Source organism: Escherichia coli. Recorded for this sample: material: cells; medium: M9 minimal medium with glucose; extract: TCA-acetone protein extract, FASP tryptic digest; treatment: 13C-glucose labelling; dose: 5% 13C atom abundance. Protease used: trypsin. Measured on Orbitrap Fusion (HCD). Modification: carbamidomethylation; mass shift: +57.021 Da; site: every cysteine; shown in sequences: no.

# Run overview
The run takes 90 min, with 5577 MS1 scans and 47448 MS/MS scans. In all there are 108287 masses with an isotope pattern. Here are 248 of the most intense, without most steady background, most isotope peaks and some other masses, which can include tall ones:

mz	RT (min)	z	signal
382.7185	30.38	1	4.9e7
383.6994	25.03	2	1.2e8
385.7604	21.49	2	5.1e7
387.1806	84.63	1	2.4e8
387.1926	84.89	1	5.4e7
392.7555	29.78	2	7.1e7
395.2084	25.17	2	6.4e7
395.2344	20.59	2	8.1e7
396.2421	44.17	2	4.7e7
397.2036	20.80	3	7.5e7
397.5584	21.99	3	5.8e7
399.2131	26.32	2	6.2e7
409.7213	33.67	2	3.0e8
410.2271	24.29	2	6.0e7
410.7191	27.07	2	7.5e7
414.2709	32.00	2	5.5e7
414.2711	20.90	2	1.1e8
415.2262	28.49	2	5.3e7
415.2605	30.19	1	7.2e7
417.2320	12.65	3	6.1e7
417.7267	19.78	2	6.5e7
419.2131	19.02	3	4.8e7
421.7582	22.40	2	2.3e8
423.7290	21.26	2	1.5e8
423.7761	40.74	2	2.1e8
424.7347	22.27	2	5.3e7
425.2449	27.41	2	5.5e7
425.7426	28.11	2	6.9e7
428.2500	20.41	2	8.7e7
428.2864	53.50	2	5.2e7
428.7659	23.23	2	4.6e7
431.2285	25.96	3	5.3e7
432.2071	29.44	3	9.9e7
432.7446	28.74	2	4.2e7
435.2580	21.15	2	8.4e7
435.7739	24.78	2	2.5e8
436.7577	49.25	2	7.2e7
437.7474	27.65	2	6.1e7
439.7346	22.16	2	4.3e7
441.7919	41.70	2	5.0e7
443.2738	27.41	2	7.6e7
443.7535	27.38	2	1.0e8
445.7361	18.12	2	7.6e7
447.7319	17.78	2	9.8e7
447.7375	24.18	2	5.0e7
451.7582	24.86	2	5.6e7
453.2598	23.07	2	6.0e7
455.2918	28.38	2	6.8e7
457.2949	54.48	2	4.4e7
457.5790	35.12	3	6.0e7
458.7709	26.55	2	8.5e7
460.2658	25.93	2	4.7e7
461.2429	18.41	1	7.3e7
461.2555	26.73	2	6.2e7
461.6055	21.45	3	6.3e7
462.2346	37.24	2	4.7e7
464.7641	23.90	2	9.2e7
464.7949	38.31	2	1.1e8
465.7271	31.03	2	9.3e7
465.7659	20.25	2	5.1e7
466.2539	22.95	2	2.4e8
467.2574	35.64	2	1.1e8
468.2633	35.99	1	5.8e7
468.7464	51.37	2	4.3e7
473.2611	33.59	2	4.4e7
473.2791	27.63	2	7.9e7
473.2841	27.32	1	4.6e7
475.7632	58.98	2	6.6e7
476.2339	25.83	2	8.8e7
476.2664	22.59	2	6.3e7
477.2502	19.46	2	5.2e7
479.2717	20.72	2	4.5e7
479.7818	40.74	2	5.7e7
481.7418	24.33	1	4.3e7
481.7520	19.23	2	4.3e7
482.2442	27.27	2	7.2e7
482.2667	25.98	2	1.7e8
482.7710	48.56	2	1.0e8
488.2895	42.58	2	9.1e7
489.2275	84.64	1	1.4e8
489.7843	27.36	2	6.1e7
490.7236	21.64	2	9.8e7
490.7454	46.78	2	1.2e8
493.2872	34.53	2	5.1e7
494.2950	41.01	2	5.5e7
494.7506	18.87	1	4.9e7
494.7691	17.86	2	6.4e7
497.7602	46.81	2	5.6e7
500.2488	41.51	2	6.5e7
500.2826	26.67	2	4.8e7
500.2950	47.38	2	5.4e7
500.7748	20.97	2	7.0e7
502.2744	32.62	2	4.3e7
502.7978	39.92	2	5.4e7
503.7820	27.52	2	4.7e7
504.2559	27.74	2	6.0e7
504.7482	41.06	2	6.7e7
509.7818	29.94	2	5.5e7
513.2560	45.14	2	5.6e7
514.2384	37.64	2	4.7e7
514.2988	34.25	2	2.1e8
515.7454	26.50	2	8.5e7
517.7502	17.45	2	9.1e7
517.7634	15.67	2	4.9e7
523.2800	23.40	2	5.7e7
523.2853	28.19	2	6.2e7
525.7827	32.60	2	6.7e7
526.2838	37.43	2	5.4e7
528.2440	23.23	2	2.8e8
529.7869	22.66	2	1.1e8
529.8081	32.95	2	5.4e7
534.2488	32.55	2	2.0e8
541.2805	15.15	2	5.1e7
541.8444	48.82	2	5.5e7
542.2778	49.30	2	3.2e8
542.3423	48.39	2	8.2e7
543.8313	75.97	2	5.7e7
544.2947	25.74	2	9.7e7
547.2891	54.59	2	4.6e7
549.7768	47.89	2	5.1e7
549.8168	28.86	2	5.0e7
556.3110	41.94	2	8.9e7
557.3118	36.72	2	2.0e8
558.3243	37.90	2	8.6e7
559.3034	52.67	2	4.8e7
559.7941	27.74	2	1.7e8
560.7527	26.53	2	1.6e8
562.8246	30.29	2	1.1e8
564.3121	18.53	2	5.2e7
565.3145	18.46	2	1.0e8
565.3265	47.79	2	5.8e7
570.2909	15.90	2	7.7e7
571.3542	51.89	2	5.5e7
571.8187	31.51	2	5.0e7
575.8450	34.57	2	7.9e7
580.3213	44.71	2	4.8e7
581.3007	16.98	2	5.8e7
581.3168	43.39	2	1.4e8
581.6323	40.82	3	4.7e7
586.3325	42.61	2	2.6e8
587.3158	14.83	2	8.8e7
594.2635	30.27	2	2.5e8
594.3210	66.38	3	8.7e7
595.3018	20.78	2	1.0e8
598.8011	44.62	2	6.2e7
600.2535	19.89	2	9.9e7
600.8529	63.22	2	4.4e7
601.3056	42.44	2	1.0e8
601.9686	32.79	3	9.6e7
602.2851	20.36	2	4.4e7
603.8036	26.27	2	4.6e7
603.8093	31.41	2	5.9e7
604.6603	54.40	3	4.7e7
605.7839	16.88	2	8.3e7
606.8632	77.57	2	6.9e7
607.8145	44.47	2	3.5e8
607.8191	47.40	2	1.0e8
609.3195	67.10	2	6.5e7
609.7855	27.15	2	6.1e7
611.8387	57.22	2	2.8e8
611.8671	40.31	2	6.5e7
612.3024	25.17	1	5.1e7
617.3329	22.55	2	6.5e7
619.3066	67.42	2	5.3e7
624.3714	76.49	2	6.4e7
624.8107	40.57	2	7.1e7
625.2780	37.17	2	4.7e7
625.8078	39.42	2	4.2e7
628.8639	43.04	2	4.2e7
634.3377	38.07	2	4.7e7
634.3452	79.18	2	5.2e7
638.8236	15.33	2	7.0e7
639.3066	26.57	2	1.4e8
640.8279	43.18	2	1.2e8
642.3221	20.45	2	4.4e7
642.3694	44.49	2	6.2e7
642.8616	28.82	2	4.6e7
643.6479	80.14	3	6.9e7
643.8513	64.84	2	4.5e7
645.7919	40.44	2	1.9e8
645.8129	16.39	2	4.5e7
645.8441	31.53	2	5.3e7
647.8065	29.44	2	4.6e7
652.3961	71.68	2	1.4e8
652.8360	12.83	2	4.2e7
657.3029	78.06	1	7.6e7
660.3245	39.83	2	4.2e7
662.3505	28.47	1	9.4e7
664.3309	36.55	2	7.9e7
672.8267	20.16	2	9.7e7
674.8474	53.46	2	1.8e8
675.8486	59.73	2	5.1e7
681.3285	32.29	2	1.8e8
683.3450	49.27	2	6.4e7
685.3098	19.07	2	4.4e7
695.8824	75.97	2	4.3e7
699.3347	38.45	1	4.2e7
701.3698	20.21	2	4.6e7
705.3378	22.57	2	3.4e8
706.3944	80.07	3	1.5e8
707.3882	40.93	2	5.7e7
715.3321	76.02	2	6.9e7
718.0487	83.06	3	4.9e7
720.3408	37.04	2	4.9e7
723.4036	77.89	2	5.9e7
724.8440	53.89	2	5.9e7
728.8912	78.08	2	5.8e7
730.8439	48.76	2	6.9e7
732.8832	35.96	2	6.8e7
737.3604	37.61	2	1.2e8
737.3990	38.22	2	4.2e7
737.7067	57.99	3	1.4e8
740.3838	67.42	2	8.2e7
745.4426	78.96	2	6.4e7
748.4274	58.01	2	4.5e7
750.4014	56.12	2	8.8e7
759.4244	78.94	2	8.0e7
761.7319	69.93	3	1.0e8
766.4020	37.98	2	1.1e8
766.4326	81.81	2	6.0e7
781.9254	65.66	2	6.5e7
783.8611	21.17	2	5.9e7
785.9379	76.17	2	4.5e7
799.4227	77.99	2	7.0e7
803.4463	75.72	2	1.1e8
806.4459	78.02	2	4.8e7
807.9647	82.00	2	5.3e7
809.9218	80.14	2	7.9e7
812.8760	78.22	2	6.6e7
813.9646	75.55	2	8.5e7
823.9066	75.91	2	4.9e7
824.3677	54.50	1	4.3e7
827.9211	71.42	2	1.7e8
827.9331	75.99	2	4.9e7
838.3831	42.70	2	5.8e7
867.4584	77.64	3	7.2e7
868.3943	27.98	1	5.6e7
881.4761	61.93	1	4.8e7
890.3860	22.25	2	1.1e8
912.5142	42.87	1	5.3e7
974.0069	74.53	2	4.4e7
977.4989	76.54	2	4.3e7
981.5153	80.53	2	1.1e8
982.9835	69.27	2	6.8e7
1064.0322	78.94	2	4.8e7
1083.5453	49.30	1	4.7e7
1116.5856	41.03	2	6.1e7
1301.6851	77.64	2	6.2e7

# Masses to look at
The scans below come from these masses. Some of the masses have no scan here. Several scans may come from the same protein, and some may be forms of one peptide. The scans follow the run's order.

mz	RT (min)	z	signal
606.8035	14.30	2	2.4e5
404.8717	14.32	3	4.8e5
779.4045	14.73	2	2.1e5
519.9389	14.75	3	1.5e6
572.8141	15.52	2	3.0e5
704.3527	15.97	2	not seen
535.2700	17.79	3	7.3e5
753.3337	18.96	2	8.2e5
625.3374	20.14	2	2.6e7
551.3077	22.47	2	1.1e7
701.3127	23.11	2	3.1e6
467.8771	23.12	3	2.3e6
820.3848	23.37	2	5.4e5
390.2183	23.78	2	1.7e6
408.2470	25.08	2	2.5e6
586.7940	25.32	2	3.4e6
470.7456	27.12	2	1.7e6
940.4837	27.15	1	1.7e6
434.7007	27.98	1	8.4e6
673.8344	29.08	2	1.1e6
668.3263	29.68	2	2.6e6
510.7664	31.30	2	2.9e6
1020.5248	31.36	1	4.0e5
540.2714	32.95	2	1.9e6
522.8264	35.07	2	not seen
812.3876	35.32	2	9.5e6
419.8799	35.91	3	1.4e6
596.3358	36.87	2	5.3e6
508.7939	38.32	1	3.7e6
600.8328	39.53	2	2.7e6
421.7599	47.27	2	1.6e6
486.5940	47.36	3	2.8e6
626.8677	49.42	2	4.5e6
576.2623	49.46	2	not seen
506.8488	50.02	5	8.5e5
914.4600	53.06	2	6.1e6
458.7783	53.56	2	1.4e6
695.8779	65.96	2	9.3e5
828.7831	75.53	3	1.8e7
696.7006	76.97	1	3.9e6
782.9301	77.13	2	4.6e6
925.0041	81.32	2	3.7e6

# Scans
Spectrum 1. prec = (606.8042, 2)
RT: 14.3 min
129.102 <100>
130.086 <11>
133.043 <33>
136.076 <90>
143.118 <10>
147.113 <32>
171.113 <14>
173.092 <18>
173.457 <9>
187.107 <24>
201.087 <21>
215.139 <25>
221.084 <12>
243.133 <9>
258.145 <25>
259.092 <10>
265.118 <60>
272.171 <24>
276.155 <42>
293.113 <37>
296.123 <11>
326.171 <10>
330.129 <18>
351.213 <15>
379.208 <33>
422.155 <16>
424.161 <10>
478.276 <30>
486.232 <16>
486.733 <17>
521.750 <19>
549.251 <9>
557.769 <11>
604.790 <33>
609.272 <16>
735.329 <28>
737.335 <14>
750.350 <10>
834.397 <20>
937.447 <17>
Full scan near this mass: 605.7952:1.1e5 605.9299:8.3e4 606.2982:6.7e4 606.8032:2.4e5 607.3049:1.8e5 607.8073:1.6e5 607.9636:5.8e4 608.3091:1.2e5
Peptide call: VAAHVWSADEK
Probability correct: 0.99
From: Aldose 1-epimerase (galM, P0A9C3)
Assigned peaks: y1-H2O (129.102), y2 (276.155), b4 (379.208), y1 (147.113), b5 (478.276), y6 (735.329), y2-H2O (258.145), y7 (834.397), y9 2+ (521.750), y8 2+ M+1 (486.733), b9 (937.447), y8 2+ (486.232), a4 (351.213), b2 (171.113), y1-NH3 (130.086), a2 (143.118), y5 (549.251)

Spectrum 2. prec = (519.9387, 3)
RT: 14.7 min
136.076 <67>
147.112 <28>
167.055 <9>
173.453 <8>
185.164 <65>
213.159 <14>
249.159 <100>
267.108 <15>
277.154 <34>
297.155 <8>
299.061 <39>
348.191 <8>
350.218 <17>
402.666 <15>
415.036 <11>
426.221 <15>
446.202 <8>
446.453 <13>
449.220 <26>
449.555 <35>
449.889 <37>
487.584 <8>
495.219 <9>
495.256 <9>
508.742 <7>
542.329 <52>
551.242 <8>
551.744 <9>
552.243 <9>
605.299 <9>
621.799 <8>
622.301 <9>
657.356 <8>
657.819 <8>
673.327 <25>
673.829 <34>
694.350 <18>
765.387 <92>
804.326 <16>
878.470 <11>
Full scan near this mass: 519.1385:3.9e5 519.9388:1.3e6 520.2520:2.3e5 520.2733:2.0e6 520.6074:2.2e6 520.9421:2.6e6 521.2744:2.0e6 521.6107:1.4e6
Peptide call: VIHEIDGHDPQAVK
Probability correct: 0.90
From: Transketolase 2 (tktB, P33570)
Assigned peaks: a2 (185.164), y5 (542.329), y12 3+ M+2 (449.889), y12 3+ M+1 (449.555), y12 2+ M+1 (673.829), y1 (147.112), y12 3+ (449.220), y12 2+ (673.327), b3 (350.218), y8 2+ (426.221), b2 (213.159), int(HEID) (495.219), int(PQA) (297.155), y6 (657.356), b9 2+ (508.742)

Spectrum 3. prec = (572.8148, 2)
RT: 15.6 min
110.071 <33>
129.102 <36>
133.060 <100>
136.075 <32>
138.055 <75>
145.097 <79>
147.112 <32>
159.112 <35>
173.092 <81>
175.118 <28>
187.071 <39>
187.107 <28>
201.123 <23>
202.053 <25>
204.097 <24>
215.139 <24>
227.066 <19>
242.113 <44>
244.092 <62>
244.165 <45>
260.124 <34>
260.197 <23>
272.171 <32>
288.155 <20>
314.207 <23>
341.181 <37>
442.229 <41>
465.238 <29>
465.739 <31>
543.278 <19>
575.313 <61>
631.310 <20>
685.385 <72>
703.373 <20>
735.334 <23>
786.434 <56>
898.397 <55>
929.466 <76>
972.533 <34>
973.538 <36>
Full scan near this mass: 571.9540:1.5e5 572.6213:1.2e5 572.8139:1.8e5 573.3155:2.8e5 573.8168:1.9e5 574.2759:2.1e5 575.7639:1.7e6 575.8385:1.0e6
Peptide call: TASVTPSSAVPK
Probability correct: 0.99
From: Uncharacterized lipoprotein YgeR (ygeR, Q46798)
Assigned peaks: b2 (173.092), a2 (145.097), y7 (685.385), y8 (786.434), y2 (244.165), b3-H2O (242.113), b5-H2O (442.229), b4-H2O (341.181), y10 M+1 (973.538), y1-H2O (129.102), y10 (972.533), b3 (260.124), y1 (147.112), int(SVT) (288.155)

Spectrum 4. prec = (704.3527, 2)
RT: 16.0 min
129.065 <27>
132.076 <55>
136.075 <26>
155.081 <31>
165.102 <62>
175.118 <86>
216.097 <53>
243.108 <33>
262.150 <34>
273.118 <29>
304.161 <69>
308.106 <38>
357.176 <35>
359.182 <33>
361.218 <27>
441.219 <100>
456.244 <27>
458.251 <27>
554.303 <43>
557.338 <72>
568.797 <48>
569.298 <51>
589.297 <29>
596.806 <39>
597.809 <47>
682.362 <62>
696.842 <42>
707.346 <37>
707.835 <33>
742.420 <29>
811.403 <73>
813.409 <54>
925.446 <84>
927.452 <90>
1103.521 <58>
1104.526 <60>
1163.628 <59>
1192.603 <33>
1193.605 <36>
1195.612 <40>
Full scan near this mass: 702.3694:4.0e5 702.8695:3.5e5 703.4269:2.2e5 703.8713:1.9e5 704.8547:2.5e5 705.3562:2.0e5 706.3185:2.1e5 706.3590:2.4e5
Peptide call: TNGPLNEQLHER
Probability correct: 0.99
From: Disulfide-bond oxidoreductase YghU (yghU, Q46845)
Assigned peaks: y3 (441.219), y1 (175.118), y7 (925.446), y6 (811.403), y2 (304.161), y5 (682.362), b2 (216.097), y4 (554.303), y10 2+ (596.806), y10 M+1 (1193.605), int(LNE) (357.176), y10 (1192.603), b3 (273.118)

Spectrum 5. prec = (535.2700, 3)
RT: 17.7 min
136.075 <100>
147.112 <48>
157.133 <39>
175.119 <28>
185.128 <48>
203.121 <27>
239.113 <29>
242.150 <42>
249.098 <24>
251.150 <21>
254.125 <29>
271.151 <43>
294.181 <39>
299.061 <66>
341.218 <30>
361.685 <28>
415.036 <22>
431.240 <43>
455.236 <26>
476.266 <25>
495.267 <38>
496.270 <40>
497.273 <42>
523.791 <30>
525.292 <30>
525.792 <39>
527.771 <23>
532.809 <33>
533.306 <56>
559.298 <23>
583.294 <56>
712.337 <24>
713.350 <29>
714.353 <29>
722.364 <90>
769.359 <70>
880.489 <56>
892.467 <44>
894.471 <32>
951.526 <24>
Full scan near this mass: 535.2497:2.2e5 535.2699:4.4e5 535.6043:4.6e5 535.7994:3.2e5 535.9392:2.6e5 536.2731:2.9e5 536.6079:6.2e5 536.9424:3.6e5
Peptide call: NRPSQEGLYQHFK
Probability correct: 0.99
From: 4-hydroxy-tetrahydrodipicolinate synthase (dapA, P63944)
Assigned peaks: imm(Y) (136.075), y5 (722.364), b7 (769.359), b5 (583.294), y1 (147.112), y7 (892.467), y3 (431.240), b2 (271.151), y2 (294.181), b2-NH3 (254.125), y5 2+ (361.685), b4 (455.236), b6 (712.337), y4 (559.298)

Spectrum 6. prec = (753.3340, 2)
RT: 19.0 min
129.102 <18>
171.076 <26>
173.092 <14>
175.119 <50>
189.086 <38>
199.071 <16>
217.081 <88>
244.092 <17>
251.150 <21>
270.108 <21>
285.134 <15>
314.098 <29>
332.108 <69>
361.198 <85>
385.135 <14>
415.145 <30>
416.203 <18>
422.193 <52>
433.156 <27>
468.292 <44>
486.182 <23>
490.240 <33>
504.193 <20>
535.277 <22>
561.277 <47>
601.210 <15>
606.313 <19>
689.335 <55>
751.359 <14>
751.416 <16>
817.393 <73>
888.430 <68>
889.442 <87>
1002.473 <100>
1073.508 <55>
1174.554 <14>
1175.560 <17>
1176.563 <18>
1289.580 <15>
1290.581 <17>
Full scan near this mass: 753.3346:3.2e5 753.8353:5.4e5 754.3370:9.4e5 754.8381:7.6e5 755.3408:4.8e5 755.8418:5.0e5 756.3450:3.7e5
Peptide call: TDDTANAQQAEWR
Probability correct: 0.99
From: Methionine synthase (metH, P13009)
Assigned peaks: y8 (1002.473), b2 (217.081), y2 (361.198), y6 (817.393), b3 (332.108), y7 (888.430), y5 (689.335), y9 (1073.508), y1 (175.119), y4 (561.277), a2 (189.086), y3 (490.240), b4-H2O (415.145), b3-H2O (314.098), b4 (433.156), b5-H2O (486.182), b5 (504.193), y10 M+2 (1176.563), y10 M+1 (1175.560), y11 M+1 (1290.581), b2-H2O (199.071), y11 (1289.580), b6-NH3 (601.210), int(TA) (173.092), y10 (1174.554)

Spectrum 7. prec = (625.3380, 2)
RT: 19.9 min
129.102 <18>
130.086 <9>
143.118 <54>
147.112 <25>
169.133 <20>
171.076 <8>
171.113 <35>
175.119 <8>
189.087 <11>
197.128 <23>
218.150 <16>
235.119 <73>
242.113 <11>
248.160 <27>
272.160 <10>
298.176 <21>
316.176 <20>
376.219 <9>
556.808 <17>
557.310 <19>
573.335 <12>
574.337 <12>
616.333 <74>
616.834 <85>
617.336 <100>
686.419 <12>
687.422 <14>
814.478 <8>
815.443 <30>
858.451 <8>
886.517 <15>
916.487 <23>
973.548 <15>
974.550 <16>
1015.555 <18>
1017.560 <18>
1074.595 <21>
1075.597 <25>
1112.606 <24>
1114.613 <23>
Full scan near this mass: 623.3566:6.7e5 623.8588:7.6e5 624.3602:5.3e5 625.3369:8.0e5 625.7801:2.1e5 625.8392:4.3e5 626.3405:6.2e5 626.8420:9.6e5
Peptide call: HPVTPWGVQTK
Probability correct: 0.99
From: Large ribosomal subunit protein uL2 (rplB, P60424)
Assigned peaks: p-H2O 2+ M+2 (617.336), p-H2O 2+ M+1 (616.834), p-H2O 2+ (616.333), b2 (235.119), y7 (815.443), y2 (248.160), y1 (147.112), y10 (1112.606), y8 (916.487), int(PV) (197.128), int(PVT) (298.176), int(PV-CO) (169.133), b3-H2O (316.176), y10 2+ M+1 (557.310), y1-H2O (129.102), y9 (1015.555), y10 2+ (556.808), y3 (376.219), y1-NH3 (130.086)

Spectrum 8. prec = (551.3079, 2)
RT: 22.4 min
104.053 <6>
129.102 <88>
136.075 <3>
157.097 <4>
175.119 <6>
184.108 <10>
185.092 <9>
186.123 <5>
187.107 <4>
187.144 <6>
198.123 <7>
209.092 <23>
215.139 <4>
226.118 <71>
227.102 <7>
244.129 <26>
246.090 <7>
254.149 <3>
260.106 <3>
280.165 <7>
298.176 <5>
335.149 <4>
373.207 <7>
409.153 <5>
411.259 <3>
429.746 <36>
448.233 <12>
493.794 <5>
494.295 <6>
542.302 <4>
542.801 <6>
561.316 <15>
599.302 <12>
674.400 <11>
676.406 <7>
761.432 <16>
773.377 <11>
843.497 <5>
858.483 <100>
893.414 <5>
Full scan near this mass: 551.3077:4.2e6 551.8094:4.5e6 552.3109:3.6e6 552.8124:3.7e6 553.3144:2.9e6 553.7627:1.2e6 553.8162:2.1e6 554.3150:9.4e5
Peptide call: DKPSLIICR
Probability correct: 0.99
From: Transketolase 2 (tktB, P33570)
Assigned peaks: y7 (858.483), b2-H2O (226.118), y7 2+ (429.746), b2 (244.129), y6 (761.432), y4 (561.316), y3 (448.233), y5 (674.400), int(PS) (185.092), int(PSL-H2O) (280.165), b2-NH3 (227.102), y1 (175.119), y8 2+ M+1 (494.295), int(PSL) (298.176), y8 2+ (493.794), int(PS-CO) (157.097), y2 (335.149), p-H2O 2+ (542.302), int(PSLI) (411.259)

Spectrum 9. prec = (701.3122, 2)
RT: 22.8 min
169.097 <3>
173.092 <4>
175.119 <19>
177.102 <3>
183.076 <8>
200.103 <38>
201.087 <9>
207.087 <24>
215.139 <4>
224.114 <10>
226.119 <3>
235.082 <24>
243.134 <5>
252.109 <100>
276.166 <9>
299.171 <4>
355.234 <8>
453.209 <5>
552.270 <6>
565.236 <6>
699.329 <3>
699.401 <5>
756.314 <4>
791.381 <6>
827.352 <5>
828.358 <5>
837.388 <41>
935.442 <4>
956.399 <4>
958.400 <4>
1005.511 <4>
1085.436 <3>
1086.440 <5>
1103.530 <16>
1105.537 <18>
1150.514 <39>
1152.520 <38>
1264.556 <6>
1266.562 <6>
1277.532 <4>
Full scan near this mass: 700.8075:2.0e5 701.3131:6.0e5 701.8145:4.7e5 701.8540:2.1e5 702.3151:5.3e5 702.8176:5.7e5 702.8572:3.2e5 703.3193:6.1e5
Peptide call: HNPTDPTWYDR
Probability correct: 0.99
From: Transketolase 2 (tktB, P33570)
Assigned peaks: b2 (252.109), y6 (837.388), y9 (1150.514), b2-NH3 (235.082), y1 (175.119), a2 (224.114), b5 (565.236), y10 (1264.556), y3 (453.209)

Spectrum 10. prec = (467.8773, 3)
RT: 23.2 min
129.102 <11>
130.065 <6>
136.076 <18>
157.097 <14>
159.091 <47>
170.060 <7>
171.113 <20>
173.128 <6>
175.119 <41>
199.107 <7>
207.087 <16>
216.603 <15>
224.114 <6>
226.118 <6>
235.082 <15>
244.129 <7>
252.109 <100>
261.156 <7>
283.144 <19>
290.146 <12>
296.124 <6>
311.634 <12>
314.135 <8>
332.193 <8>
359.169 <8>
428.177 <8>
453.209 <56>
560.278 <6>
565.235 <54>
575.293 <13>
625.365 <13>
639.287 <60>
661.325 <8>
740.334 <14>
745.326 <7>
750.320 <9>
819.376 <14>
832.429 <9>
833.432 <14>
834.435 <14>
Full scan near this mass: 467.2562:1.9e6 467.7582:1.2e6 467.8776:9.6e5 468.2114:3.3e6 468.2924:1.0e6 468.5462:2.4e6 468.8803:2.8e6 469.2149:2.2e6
The same neutral mass as scan 9, in a different charge state and at about the same time. Shared peaks include scan 9's b2, b5, y1 and y3.
Peptide call: HNPTDPTWYDR
Probability correct: 0.99
From: Transketolase 2 (tktB, P33570)
Assigned peaks: b2 (252.109), y4 (639.287), y3 (453.209), b5 (565.235), imm(W) (159.091), y1 (175.119), int(PT-CO) (171.113), imm(Y) (136.076), b2-NH3 (235.082), b4-H2O 2+ (216.603), y5 (740.334), y6-H2O (819.376), y4-NH3 2+ (311.634), y2 (290.146), int(PTD) (314.135), int(NPTD) (428.177), b7-H2O (745.326), int(PT) (199.107), a2 (224.114), int(PTD-H2O) (296.124)

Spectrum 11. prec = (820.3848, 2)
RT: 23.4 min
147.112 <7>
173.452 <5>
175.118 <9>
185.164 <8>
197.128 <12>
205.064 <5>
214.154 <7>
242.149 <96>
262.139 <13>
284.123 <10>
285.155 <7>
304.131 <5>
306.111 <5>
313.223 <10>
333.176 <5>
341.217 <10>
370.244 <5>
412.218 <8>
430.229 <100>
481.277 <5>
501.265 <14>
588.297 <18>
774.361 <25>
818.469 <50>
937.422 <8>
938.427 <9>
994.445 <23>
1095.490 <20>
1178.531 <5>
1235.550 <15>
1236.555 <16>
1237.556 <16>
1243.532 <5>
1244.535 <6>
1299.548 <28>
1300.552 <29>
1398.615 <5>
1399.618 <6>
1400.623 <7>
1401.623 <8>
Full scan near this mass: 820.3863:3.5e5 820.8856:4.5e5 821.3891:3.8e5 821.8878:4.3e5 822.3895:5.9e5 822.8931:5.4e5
Peptide call: GAIVGM[Oxidation]TGYGESAPADK
Probability correct: 0.99
From: Transketolase 2 (tktB, P33570)
Assigned peaks: y4 (430.229), b3 (242.149), y13 M+1 (1300.552), y13 (1299.548), y8 (774.361), y10 (994.445), y11 (1095.490), y6 (588.297), y13-CH4SO M+2 (1237.556), y13-CH4SO M+1 (1236.555), y13-CH4SO (1235.550), y5 (501.265), y2 (262.139), int(PAD) (284.123), a4 (313.223), b4 (341.217), y9 M+1 (938.427), y9 (937.422), y4-H2O (412.218), y14 M+3 (1401.623), a3 (214.154), y1 (147.112), y14 M+2 (1400.623), y14 M+1 (1399.618), int(GM[Oxidation]T) (306.111), int(GM[Oxidation]) (205.064), y3 (333.176), y14 (1398.615), int(VGM[Oxidation]) (304.131), y12-CH4SO (1178.531), b6-CH4SO (481.277)

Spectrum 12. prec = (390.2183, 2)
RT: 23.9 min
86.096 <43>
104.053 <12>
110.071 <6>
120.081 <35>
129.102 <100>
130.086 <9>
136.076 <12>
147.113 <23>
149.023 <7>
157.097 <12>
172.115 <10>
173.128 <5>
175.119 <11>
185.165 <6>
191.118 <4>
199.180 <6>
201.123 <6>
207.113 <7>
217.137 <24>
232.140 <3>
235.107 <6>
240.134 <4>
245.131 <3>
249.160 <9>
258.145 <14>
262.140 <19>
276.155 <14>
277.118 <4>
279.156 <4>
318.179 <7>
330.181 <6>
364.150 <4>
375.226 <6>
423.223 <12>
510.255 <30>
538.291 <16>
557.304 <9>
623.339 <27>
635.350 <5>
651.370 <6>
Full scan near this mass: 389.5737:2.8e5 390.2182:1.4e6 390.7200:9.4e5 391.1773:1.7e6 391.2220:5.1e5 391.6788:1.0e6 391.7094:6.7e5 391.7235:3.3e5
Peptide call: GVISFEK
Probability correct: 0.99
From: Probable transcriptional regulatory protein YebC (yebC, P67176)
Assigned peaks: a2 (129.102), imm(L/I) (86.096), imm(F) (120.081), y4 (510.255), y5 (623.339), y1 (147.113), y2-H2O (258.145), y2 (276.155), y3 (423.223), b2 (157.097), y1-NH3 (130.086), int(SF-CO) (207.113), int(IS) (201.123), int(SF) (235.107), int(IS-CO) (173.128), int(FE) (277.118), int(SFE) (364.150)

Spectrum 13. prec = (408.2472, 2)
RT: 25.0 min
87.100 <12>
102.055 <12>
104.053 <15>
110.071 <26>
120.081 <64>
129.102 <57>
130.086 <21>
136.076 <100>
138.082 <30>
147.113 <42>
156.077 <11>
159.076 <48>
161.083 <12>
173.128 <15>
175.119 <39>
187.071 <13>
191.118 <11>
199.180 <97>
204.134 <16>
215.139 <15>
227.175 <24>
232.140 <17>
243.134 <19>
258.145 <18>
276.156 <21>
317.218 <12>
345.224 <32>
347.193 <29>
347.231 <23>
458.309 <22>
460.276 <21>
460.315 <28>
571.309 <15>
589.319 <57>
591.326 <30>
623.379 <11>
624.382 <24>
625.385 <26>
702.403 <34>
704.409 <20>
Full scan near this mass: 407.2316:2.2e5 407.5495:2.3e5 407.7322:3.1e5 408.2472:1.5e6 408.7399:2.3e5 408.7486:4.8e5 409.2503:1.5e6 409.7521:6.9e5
Peptide call: LLELAEK
Probability correct: 0.95
From: Methionine synthase (metH, P13009) (or a close relative)
Assigned peaks: a2 (199.180), y5 (589.319), y1-H2O (129.102), y1 (147.113), y6 (702.403), y3 (347.193), b2 (227.175), y2 (276.156), y4 (460.276), y1-NH3 (130.086), y2-H2O (258.145), y5-H2O (571.309), imm(E) (102.055)

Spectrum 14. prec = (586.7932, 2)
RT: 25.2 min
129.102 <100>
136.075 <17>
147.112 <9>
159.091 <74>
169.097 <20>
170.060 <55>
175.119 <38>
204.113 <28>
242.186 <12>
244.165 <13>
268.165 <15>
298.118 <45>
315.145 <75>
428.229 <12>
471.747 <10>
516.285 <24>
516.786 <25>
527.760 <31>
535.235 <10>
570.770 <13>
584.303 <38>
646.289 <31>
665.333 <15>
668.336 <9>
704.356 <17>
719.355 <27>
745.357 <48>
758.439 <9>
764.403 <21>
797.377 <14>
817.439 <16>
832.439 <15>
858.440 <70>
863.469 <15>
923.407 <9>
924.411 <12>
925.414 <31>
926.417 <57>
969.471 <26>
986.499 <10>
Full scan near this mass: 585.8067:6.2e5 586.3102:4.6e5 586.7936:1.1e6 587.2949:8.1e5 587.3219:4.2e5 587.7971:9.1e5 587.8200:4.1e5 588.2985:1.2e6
Peptide call: WQIVNQNDR
Probability correct: 0.99
From: Aldose 1-epimerase (galM, P0A9C3)
Assigned peaks: b2 (315.145), imm(W) (159.091), y7 (858.440), y6 (745.357), b2-NH3 (298.118), y1 (175.119), y5 (646.289), y8-NH3 (969.471), b3 (428.229), y8 (986.499)

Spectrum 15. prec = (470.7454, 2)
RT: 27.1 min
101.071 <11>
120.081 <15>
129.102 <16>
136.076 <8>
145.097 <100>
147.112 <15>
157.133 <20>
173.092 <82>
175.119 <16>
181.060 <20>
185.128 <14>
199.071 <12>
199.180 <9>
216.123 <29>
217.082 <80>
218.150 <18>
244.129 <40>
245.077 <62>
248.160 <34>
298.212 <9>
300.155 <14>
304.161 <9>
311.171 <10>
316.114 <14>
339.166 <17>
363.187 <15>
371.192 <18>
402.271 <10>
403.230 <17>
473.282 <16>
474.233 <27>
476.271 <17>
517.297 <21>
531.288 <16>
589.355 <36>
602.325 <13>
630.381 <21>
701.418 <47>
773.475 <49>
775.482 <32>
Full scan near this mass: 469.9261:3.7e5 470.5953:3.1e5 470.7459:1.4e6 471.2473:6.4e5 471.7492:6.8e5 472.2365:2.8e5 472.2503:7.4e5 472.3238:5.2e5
Peptide call: [Gln->pyro-Glu]-QNLAQVER
Probability correct: 0.90
From: Transketolase 2 (tktB, P33570)
Assigned peaks: b3 (339.166), y3 (403.230), y4 (531.288), y1 (175.119), y5 (602.325), imm(Q) (101.071), a3 (311.171), y2 (304.161)

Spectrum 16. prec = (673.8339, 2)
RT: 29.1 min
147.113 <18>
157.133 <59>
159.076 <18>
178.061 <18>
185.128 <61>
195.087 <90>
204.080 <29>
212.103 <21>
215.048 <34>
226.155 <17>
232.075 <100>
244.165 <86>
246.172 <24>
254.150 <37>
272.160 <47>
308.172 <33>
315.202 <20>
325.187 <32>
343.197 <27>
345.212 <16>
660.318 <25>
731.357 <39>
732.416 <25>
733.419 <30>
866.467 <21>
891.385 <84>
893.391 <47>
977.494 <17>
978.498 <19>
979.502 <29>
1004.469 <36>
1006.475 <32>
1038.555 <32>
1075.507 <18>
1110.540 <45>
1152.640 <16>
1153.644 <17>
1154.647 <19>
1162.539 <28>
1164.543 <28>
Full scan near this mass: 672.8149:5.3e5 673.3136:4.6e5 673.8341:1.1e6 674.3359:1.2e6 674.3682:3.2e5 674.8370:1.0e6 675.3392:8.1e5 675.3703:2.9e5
Peptide call: LASALCAAEDTPK
Probability correct: 0.99
From: Protein YdeJ (ydeJ, P31131)
Assigned peaks: int(CA) (232.075), y2 (244.165), y8 (891.385), b2 (185.128), a2 (157.133), b3 (272.160), y7 (731.357), b3-H2O (254.150), y9 (1004.469), b4-H2O (325.187), int(CA-CO) (204.080), y11 (1162.539), b4 (343.197), y6 (660.318), a4 (315.202), int(AS) (159.076), y1 (147.113), y10 (1075.507), y2-H2O (226.155), y3 (345.212)

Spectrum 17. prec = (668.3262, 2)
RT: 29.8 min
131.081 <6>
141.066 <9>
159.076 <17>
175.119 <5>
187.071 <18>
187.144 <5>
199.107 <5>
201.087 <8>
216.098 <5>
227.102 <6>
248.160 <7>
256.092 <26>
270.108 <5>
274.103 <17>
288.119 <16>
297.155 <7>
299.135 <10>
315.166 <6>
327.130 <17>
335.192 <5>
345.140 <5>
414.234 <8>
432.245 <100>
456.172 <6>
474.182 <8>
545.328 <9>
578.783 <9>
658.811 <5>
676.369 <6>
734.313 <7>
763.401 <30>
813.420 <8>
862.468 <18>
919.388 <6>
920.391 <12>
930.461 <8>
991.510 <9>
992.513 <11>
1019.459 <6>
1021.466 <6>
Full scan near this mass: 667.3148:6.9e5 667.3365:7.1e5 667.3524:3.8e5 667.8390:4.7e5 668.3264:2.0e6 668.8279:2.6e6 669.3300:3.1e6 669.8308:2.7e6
Peptide call: ADSAEVSMIPSTK
Probability correct: 0.99
From: Probable transcriptional regulatory protein YebC (yebC, P67176)
Assigned peaks: y4 (432.245), y7 (763.401), b3-H2O (256.092), b2 (187.071), y8 (862.468), a2 (159.076), b3 (274.103), b4-H2O (327.130), int(SAE) (288.119), y9 M+1 (992.513), y9 (991.510), y5 (545.328), y4-H2O (414.234), b5 (474.182), int(AE) (201.087), y2 (248.160), y6 (676.369), b5-H2O (456.172), b4 (345.140), y3 (335.192), int(SAE-H2O) (270.108)

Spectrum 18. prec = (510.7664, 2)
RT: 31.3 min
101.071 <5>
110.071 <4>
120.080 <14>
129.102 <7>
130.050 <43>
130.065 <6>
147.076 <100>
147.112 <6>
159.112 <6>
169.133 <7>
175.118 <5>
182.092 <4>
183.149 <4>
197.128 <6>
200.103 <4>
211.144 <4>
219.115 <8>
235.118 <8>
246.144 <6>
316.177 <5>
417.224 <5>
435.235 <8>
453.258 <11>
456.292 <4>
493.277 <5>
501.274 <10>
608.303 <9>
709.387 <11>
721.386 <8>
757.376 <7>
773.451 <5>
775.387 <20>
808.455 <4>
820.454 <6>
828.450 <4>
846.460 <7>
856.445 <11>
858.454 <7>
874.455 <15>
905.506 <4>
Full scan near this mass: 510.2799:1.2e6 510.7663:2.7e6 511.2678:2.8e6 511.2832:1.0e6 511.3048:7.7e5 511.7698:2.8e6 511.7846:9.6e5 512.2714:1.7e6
Peptide call: HPVTPWGVQ
Probability correct: 0.98
From: Large ribosomal subunit protein uL2 (rplB, P60424)
Assigned peaks: y1 (147.076), y1-NH3 (130.050), b7 (775.387), b8 (874.455), b8-H2O (856.445), b2 (235.118), b4 (435.235), b7-H2O (757.376), a8 (846.460), int(PV-CO) (169.133), y2 (246.144), int(PV) (197.128), b3-H2O (316.177), imm(Q) (101.071), b4-H2O (417.224), imm(H) (110.071)

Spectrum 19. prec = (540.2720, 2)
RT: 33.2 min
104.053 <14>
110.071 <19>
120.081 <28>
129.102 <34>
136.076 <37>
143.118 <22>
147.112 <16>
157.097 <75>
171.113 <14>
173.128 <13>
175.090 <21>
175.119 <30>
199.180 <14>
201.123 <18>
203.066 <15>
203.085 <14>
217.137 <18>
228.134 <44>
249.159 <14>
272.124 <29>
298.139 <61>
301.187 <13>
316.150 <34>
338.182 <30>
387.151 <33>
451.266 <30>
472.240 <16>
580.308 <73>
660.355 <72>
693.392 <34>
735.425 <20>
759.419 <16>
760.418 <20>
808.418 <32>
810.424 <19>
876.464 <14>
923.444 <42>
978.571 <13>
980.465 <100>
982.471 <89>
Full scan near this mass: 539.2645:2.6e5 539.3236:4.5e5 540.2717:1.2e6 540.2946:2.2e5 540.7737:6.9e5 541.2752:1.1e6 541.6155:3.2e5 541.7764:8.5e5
Peptide call: VGDDIEIYR
Probability correct: 0.99
From: Methionine synthase (metH, P13009)
Assigned peaks: y8 (980.465), b2 (157.097), y4 (580.308), y7 (923.444), imm(Y) (136.076), y5 (693.392), a2 (129.102), b4 (387.151), y6 (808.418), y1 (175.119), y2 (338.182), y3 (451.266), b3 (272.124)

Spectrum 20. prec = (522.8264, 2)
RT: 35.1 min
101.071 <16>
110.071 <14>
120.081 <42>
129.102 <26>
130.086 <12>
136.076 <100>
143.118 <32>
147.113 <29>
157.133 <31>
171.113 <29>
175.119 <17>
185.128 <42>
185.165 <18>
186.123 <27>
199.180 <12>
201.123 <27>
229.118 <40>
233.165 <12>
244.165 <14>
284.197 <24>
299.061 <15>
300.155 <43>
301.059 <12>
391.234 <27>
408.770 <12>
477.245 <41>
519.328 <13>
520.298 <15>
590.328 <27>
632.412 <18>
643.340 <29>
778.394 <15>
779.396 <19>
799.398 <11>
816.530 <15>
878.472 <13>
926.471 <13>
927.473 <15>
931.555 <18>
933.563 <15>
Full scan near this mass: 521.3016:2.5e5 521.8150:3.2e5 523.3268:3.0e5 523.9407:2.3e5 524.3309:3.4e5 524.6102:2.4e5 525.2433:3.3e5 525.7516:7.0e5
Peptide call: IDAIIKPFK
Probability correct: 0.99
From: Nitrogen regulatory protein P-II 1 (glnB, P0A9Z3)
Assigned peaks: b3 (300.155), imm(F) (120.081), b2 (229.118), y1 (147.113), a2 (201.123), y3 (391.234), y1-H2O (129.102), y5 (632.412), y8 (931.555), y7 (816.530), y4 (519.328), y1-NH3 (130.086), y7 2+ (408.770)

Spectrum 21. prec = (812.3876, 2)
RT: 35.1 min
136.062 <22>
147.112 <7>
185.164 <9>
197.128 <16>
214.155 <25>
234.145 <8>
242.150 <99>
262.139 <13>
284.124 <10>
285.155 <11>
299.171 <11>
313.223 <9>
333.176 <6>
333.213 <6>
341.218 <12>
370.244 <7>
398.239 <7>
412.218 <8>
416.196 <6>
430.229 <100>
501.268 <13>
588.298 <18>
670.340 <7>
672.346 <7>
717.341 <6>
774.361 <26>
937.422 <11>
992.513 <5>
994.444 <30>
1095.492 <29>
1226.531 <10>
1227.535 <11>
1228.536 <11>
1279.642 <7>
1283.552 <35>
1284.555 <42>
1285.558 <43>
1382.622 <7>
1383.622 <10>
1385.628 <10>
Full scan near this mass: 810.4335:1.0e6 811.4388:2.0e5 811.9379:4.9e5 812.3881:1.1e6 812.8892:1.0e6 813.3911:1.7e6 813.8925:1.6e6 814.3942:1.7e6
Compared with scan 11, the neutral mass is about 15.99 Da lighter. Recurring here: that scan's y3, y4, y5, y6, y8, y9, y10 and y11. Moved by the same mass: scan 11's y13 to 1283.552, y14 to 1382.622.
Peptide call: GAIVGMTGYGESAPADK
Probability correct: 0.99
From: Transketolase 2 (tktB, P33570)
Assigned peaks: y4 (430.229), b3 (242.150), y13 M+2 (1285.558), y13 M+1 (1284.555), y13 (1283.552), y10 (994.444), y11 (1095.492), y8 (774.361), a3 (214.155), y6 (588.298), y2 (262.139), y5 (501.268), b4 (341.218), y9 (937.422), y12 M+2 (1228.536), y12 M+1 (1227.535), int(PAD) (284.124), y14 M+1 (1383.622), y12 (1226.531), a4 (313.223), y4-H2O (412.218), b5 (398.239), y1 (147.112), a5 (370.244), y14 (1382.622), y7 (717.341), y3 (333.176)

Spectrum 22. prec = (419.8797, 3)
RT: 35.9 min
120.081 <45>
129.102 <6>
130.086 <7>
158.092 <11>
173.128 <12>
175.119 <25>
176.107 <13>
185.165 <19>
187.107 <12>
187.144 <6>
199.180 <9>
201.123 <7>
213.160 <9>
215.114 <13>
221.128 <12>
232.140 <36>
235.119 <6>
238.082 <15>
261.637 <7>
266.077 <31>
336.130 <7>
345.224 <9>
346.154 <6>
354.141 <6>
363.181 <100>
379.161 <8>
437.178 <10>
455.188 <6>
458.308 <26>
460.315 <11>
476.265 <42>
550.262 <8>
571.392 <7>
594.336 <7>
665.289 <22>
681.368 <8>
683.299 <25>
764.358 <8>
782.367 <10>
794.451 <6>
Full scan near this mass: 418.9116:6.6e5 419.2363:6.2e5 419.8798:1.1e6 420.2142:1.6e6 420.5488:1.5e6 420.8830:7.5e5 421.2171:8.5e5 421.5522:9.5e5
Peptide call: ESHTIDVLMGR
Probability correct: 0.99
From: Transcriptional regulatory protein PhoP (phoP, Q8X738)
Assigned peaks: y3 (363.181), y4 (476.265), y2 (232.140), y1 (175.119), b6 (683.299), b6-H2O (665.289), int(VL-CO) (185.165), y2-NH3 (215.114), y1-NH3 (158.092), b4-H2O (437.178), b7 (782.367), int(VL) (213.160), b7-H2O (764.358), b5-H2O (550.262), b3-H2O (336.130), b4 (455.188), b3 (354.141), y3-NH3 (346.154)

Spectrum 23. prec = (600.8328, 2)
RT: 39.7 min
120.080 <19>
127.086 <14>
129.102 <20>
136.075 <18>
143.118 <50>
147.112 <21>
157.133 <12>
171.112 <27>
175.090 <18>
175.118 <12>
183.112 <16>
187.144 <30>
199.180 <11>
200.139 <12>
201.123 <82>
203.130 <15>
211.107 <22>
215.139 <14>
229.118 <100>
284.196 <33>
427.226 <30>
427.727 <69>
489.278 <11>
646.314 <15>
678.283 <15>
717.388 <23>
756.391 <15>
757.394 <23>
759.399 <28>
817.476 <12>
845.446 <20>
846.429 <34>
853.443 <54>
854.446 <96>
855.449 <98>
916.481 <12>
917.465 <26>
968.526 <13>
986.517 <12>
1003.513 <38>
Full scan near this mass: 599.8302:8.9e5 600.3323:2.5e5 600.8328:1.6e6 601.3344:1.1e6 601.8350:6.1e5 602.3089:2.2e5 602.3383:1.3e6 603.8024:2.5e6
Peptide call: GILASIEQQNK
Probability correct: 0.99
From: tRNA (cytidine/uridine-2'-O-)-methyltransferase TrmJ (trmJ, Q8XA83)
Assigned peaks: a2 (143.118), y7 (846.429), b3 (284.196), y6 (759.399), b2 (171.112), y8 (917.465), y1 (147.112), y1-H2O (129.102), y5 (646.314)

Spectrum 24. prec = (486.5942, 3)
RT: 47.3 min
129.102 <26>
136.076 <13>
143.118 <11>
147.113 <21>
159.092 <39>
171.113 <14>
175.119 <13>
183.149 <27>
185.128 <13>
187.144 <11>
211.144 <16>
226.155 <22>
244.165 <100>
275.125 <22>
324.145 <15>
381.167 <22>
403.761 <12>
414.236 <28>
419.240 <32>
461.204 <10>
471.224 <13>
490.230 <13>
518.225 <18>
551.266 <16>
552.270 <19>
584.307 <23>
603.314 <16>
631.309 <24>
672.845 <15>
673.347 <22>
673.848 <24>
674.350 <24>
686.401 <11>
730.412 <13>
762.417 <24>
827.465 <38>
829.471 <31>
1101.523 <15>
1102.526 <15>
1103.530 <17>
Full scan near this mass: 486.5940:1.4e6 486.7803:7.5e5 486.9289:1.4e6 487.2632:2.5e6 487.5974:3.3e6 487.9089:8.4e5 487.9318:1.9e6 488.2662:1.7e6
Peptide call: LGWHHPPFEIPK
Probability correct: 0.99
From: Transketolase 2 (tktB, P33570)
Assigned peaks: y2 (244.165), imm(W) (159.092), y7 (827.465), y7 2+ (414.236), y1-H2O (129.102), y11 2+ M+3 (674.350), y11 2+ M+2 (673.848), b5 (631.309), int(PPFEI) (584.307), int(GWH) (381.167), y2-H2O (226.155), y11 2+ M+1 (673.347), y1 (147.113), int(GWHH) (518.225), b9 M+2 (1103.530), b9 2+ (551.266), a5 (603.314), b9 M+1 (1102.526), y11 2+ (672.845), b9 (1101.523), b2 (171.113), int(PPFE) (471.224), y6 (730.412), a2 (143.118), int(WHH) (461.204)

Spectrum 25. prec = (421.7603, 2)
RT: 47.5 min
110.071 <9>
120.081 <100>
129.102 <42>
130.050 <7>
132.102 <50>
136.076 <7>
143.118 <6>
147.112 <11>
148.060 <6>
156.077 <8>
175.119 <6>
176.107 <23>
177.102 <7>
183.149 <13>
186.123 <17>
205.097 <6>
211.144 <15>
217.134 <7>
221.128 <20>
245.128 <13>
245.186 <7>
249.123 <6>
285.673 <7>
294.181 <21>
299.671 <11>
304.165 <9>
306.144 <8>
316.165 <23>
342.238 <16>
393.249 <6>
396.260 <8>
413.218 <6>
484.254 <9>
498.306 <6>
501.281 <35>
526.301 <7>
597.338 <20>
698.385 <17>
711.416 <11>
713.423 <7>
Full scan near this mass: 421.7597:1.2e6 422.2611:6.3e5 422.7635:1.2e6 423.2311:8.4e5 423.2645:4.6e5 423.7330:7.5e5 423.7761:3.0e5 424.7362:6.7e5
Peptide call: GKPFAPLL
Probability correct: 0.98
From: Large ribosomal subunit protein uL2 (rplB, P60424)
Assigned peaks: imm(F) (120.081), y1 (132.102), b5 (501.281), int(PFA) (316.165), b2 (186.123), y3 (342.238), int(PL) (211.144), int(PF) (245.128), int(PL-CO) (183.149), b7 (711.416), b6 2+ (299.671), b5-NH3 (484.254), y2 (245.186), int(PF-CO) (217.134), int(PFAPL) (526.301), b4-NH3 (413.218), y7 2+ (393.249)

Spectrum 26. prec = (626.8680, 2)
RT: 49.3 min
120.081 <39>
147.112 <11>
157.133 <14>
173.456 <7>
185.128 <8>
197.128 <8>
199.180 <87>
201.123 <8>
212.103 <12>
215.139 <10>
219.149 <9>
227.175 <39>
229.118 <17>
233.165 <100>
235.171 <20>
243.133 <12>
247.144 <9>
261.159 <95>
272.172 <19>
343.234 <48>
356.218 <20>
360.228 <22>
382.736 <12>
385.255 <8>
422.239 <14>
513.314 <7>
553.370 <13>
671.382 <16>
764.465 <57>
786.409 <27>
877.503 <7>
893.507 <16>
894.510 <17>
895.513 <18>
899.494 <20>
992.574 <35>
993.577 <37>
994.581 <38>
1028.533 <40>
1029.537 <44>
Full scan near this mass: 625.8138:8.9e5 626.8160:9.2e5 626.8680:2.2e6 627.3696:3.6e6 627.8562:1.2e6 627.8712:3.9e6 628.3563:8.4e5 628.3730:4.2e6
Peptide call: LFVEPNPIPVK
Probability correct: 0.99
From: 4-hydroxy-tetrahydrodipicolinate synthase (dapA, P63944)
Assigned peaks: a2 (233.165), b2 (261.159), y7 (764.465), y3 (343.234), imm(F) (120.081), y9 M+2 (994.581), y9 M+1 (993.577), y9 (992.574), b3 (360.228), y8 M+2 (895.513), int(VE) (229.118), y8 M+1 (894.510), y8 (893.507), int(PNPI) (422.239), y5 (553.370), y7 2+ (382.736), int(PN) (212.103), y1 (147.112), int(FV) (247.144), int(FV-CO) (219.149), int(VE-CO) (201.123), int(PV) (197.128)

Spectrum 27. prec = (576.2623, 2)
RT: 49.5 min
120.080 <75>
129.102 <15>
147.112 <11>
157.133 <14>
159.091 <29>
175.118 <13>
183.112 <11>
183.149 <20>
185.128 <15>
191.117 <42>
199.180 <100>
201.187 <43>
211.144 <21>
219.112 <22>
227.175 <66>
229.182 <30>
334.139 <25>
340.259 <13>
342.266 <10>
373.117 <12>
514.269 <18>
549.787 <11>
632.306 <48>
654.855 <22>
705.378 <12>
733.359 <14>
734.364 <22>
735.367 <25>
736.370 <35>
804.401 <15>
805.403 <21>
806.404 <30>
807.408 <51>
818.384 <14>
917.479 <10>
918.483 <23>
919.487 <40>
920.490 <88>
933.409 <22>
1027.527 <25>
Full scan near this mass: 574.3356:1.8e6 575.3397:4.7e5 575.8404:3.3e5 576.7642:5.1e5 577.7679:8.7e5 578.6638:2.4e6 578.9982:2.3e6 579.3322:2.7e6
Peptide call: FADWPCDLK
Probability correct: 0.99
From: Methionine synthase (metH, P13009)
Assigned peaks: imm(F) (120.080), y5 (632.306), a2 (191.117), imm(W) (159.091), b3 (334.139), b2 (219.112), y7 (933.409), y1-H2O (129.102), y6 (818.384), int(PCD) (373.117), y1 (147.112)

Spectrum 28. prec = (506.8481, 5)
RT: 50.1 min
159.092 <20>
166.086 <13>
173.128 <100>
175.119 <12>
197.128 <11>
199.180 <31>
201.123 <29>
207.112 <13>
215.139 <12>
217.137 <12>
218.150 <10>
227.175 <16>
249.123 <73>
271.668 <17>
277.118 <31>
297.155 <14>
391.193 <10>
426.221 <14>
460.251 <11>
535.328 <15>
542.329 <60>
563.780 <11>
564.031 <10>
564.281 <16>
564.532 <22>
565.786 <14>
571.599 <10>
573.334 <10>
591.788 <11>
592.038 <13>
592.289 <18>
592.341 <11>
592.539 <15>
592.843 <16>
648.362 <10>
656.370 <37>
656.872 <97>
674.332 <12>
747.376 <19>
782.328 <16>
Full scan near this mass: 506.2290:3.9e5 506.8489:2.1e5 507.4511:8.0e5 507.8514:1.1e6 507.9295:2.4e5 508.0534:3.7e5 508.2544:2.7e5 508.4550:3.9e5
Peptide call: FEAYHWHVIHEIDGHDPQAVK isolated at M+2
Probability correct: 0.60
Could also be: another sequence or form (0.40)
From: Transketolase 2 (tktB, P33570), if the peptide is right
Assigned peaks: a2 (249.123), y5 (542.329), b2 (277.118), imm(W) (159.092), b9 2+ (592.289), y5 2+ (271.668), int(PQA) (297.155), y8 2+ (426.221)

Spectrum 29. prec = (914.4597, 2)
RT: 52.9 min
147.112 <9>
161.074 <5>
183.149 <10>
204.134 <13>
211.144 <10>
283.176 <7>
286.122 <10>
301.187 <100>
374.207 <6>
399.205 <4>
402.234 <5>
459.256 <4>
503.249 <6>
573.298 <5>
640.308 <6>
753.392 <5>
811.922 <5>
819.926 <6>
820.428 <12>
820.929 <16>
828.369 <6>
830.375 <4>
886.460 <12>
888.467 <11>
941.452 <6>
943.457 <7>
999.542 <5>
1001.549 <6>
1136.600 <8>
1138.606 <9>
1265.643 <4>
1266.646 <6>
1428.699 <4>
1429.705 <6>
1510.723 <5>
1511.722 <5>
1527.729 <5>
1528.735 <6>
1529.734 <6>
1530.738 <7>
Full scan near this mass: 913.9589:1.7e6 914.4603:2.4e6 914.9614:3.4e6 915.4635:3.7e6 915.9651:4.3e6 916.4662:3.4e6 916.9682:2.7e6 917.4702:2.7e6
Peptide call: unidentified
Several fragments fit a peptide of similar m/z: GMPLYEHIAELNGTPGK/2 at m/z 913.96, with y1 (147.112), y2 (204.134), b3 (286.122), y3 (301.187), b4 (399.205), y4 (402.234), y5 (459.256), y6 (573.298), b7 (828.369), y9 (886.460), b8 (941.452), y10 (999.542), y11 (1136.600), y12 (1265.643)

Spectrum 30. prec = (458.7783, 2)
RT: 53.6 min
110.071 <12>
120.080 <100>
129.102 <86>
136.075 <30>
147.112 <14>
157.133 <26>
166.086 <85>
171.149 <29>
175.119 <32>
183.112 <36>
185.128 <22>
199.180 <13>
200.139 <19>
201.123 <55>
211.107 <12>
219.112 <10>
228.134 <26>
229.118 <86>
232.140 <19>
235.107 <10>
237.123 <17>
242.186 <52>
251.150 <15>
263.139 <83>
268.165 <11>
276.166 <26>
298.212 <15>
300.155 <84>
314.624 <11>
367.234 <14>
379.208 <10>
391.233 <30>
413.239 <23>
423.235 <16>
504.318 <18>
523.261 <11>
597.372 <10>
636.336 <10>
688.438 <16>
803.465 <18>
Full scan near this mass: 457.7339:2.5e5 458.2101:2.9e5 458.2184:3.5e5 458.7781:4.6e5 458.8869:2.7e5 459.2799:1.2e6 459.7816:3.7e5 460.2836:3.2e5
Against scan 20, the neutral mass is about 128.10 Da lighter. Shared peaks include that scan's b2 and b3. Moved by the same mass: scan 20's y3 to 263.139 (y2 here), y4 to 391.233 (y3 here), y5 to 504.318 (y4 here), y7 to 688.438 (y6 here), y8 to 803.465 (y7 here).
Peptide call: IDAIIKPF
Probability correct: 0.99
From: Nitrogen regulatory protein P-II 1 (glnB, P0A9Z3)
Assigned peaks: imm(F) (120.080), b2 (229.118), y1 (166.086), b3 (300.155), y2 (263.139), a2 (201.123), int(IK) (242.186), y3 (391.233), int(AI-CO) (157.133), b4 (413.239), int(AI) (185.128), y7 (803.465), y4 (504.318), y6 (688.438), int(AII) (298.212), b7-H2O 2+ (367.234), b2-H2O (211.107)

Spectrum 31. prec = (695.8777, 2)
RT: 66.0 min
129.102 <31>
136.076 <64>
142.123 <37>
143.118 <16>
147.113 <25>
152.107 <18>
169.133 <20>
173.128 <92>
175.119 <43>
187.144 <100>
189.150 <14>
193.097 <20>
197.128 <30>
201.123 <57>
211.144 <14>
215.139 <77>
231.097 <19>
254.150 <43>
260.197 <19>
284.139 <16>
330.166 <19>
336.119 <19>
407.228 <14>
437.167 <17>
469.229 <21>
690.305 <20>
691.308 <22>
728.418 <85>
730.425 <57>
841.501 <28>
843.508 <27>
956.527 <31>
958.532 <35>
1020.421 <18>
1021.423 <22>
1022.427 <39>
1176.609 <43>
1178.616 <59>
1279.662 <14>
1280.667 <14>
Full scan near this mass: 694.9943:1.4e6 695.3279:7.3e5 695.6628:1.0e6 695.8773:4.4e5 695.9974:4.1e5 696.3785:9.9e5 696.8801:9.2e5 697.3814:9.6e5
Peptide call: LTGYDLPLEELK
Probability correct: 0.99
From: Transketolase 2 (tktB, P33570)
Assigned peaks: a2 (187.144), y6 (728.418), b2 (215.139), imm(Y) (136.076), y10 (1176.609), b3-H2O (254.150), y8 (956.527), y1-H2O (129.102), b2-H2O (197.128), y7 (841.501), y1 (147.113), int(PLEE) (469.229), int(GYD) (336.119), y2 (260.197), int(TGYD) (437.167), int(LP) (211.144)

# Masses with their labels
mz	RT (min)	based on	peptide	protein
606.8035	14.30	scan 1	VAAHVWSADEK	galM
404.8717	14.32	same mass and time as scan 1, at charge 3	VAAHVWSADEK	galM
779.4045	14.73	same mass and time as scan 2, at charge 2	VIHEIDGHDPQAVK	tktB
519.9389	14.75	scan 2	VIHEIDGHDPQAVK	tktB
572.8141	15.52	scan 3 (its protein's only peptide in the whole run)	TASVTPSSAVPK	ygeR (rests on one peptide)
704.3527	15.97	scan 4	TNGPLNEQLHER	yghU
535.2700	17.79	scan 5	NRPSQEGLYQHFK	dapA
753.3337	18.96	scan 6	TDDTANAQQAEWR	metH
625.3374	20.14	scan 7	HPVTPWGVQTK	rplB
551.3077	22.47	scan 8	DKPSLIICR	tktB
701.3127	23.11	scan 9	HNPTDPTWYDR	tktB
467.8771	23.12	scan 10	HNPTDPTWYDR	tktB
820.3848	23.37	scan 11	GAIVGM[Oxidation]TGYGESAPADK	tktB
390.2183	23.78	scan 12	GVISFEK	yebC
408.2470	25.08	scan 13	LLELAEK	metH (or a close relative)
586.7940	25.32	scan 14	WQIVNQNDR	galM
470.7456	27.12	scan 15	[Gln->pyro-Glu]-QNLAQVER	tktB
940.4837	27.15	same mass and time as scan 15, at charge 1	[Gln->pyro-Glu]-QNLAQVER	tktB
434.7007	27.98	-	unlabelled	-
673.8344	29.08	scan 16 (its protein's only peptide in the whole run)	LASALCAAEDTPK	ydeJ (rests on one peptide)
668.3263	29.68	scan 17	ADSAEVSMIPSTK	yebC
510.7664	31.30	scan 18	HPVTPWGVQ	rplB
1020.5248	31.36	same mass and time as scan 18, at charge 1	HPVTPWGVQ	rplB
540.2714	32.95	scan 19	VGDDIEIYR	metH
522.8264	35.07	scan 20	IDAIIKPFK	glnB
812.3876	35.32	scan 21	GAIVGMTGYGESAPADK	tktB
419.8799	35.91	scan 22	ESHTIDVLMGR	phoP
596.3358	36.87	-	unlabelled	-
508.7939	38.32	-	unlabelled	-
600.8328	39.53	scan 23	GILASIEQQNK	trmJ
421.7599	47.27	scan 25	GKPFAPLL	rplB
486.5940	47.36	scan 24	LGWHHPPFEIPK	tktB
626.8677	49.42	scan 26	LFVEPNPIPVK	dapA
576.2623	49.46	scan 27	FADWPCDLK	metH
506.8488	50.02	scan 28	FEAYHWHVIHEIDGHDPQAVK isolated at M+2 (uncertain)	tktB, if the peptide is right
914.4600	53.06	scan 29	unlabelled	-
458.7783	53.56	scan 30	IDAIIKPF	glnB
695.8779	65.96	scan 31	LTGYDLPLEELK	tktB
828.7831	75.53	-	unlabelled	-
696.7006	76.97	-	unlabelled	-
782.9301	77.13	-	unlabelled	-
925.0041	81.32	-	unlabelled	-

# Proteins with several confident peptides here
- Scans 1 and 14: 2 peptides of Aldose 1-epimerase (galM, P0A9C3). These scans cover residues 115-123 and 259-269 of its 346 residues.
- Scans 2, 8, 9, 10, 11, 15, 21, 24 and 31: 7 peptides of Transketolase 2 (tktB, P33570). These scans cover residues 46-56, 76-87, 211-224, 235-243, 276-287, 520-527 and 626-642 of its 667 residues. Scan 28 may belong here too.
- Scans 5 and 26: 2 peptides of 4-hydroxy-tetrahydrodipicolinate synthase (dapA, P63944). These scans cover residues 108-120 and 243-253 of its 292 residues.
- Scans 6, 13, 19 and 27: 4 peptides of Methionine synthase (metH, P13009). These scans cover residues 42-50, 631-637, 643-655 and 1007-1015 of its 1227 residues. 1 of the peptides could also come from a close relative.
- Scans 7, 18 and 25: 3 peptides of Large ribosomal subunit protein uL2 (rplB, P60424). These scans cover residues 27-34 and 243-253 of its 273 residues.
- Scans 12 and 17: 2 peptides of Probable transcriptional regulatory protein YebC (yebC, P67176). These scans cover residues 138-144 and 193-205 of its 246 residues.
- Scans 20 and 30: 2 peptides of Nitrogen regulatory protein P-II 1 (glnB, P0A9Z3). These scans cover residues 4-12 of its 112 residues.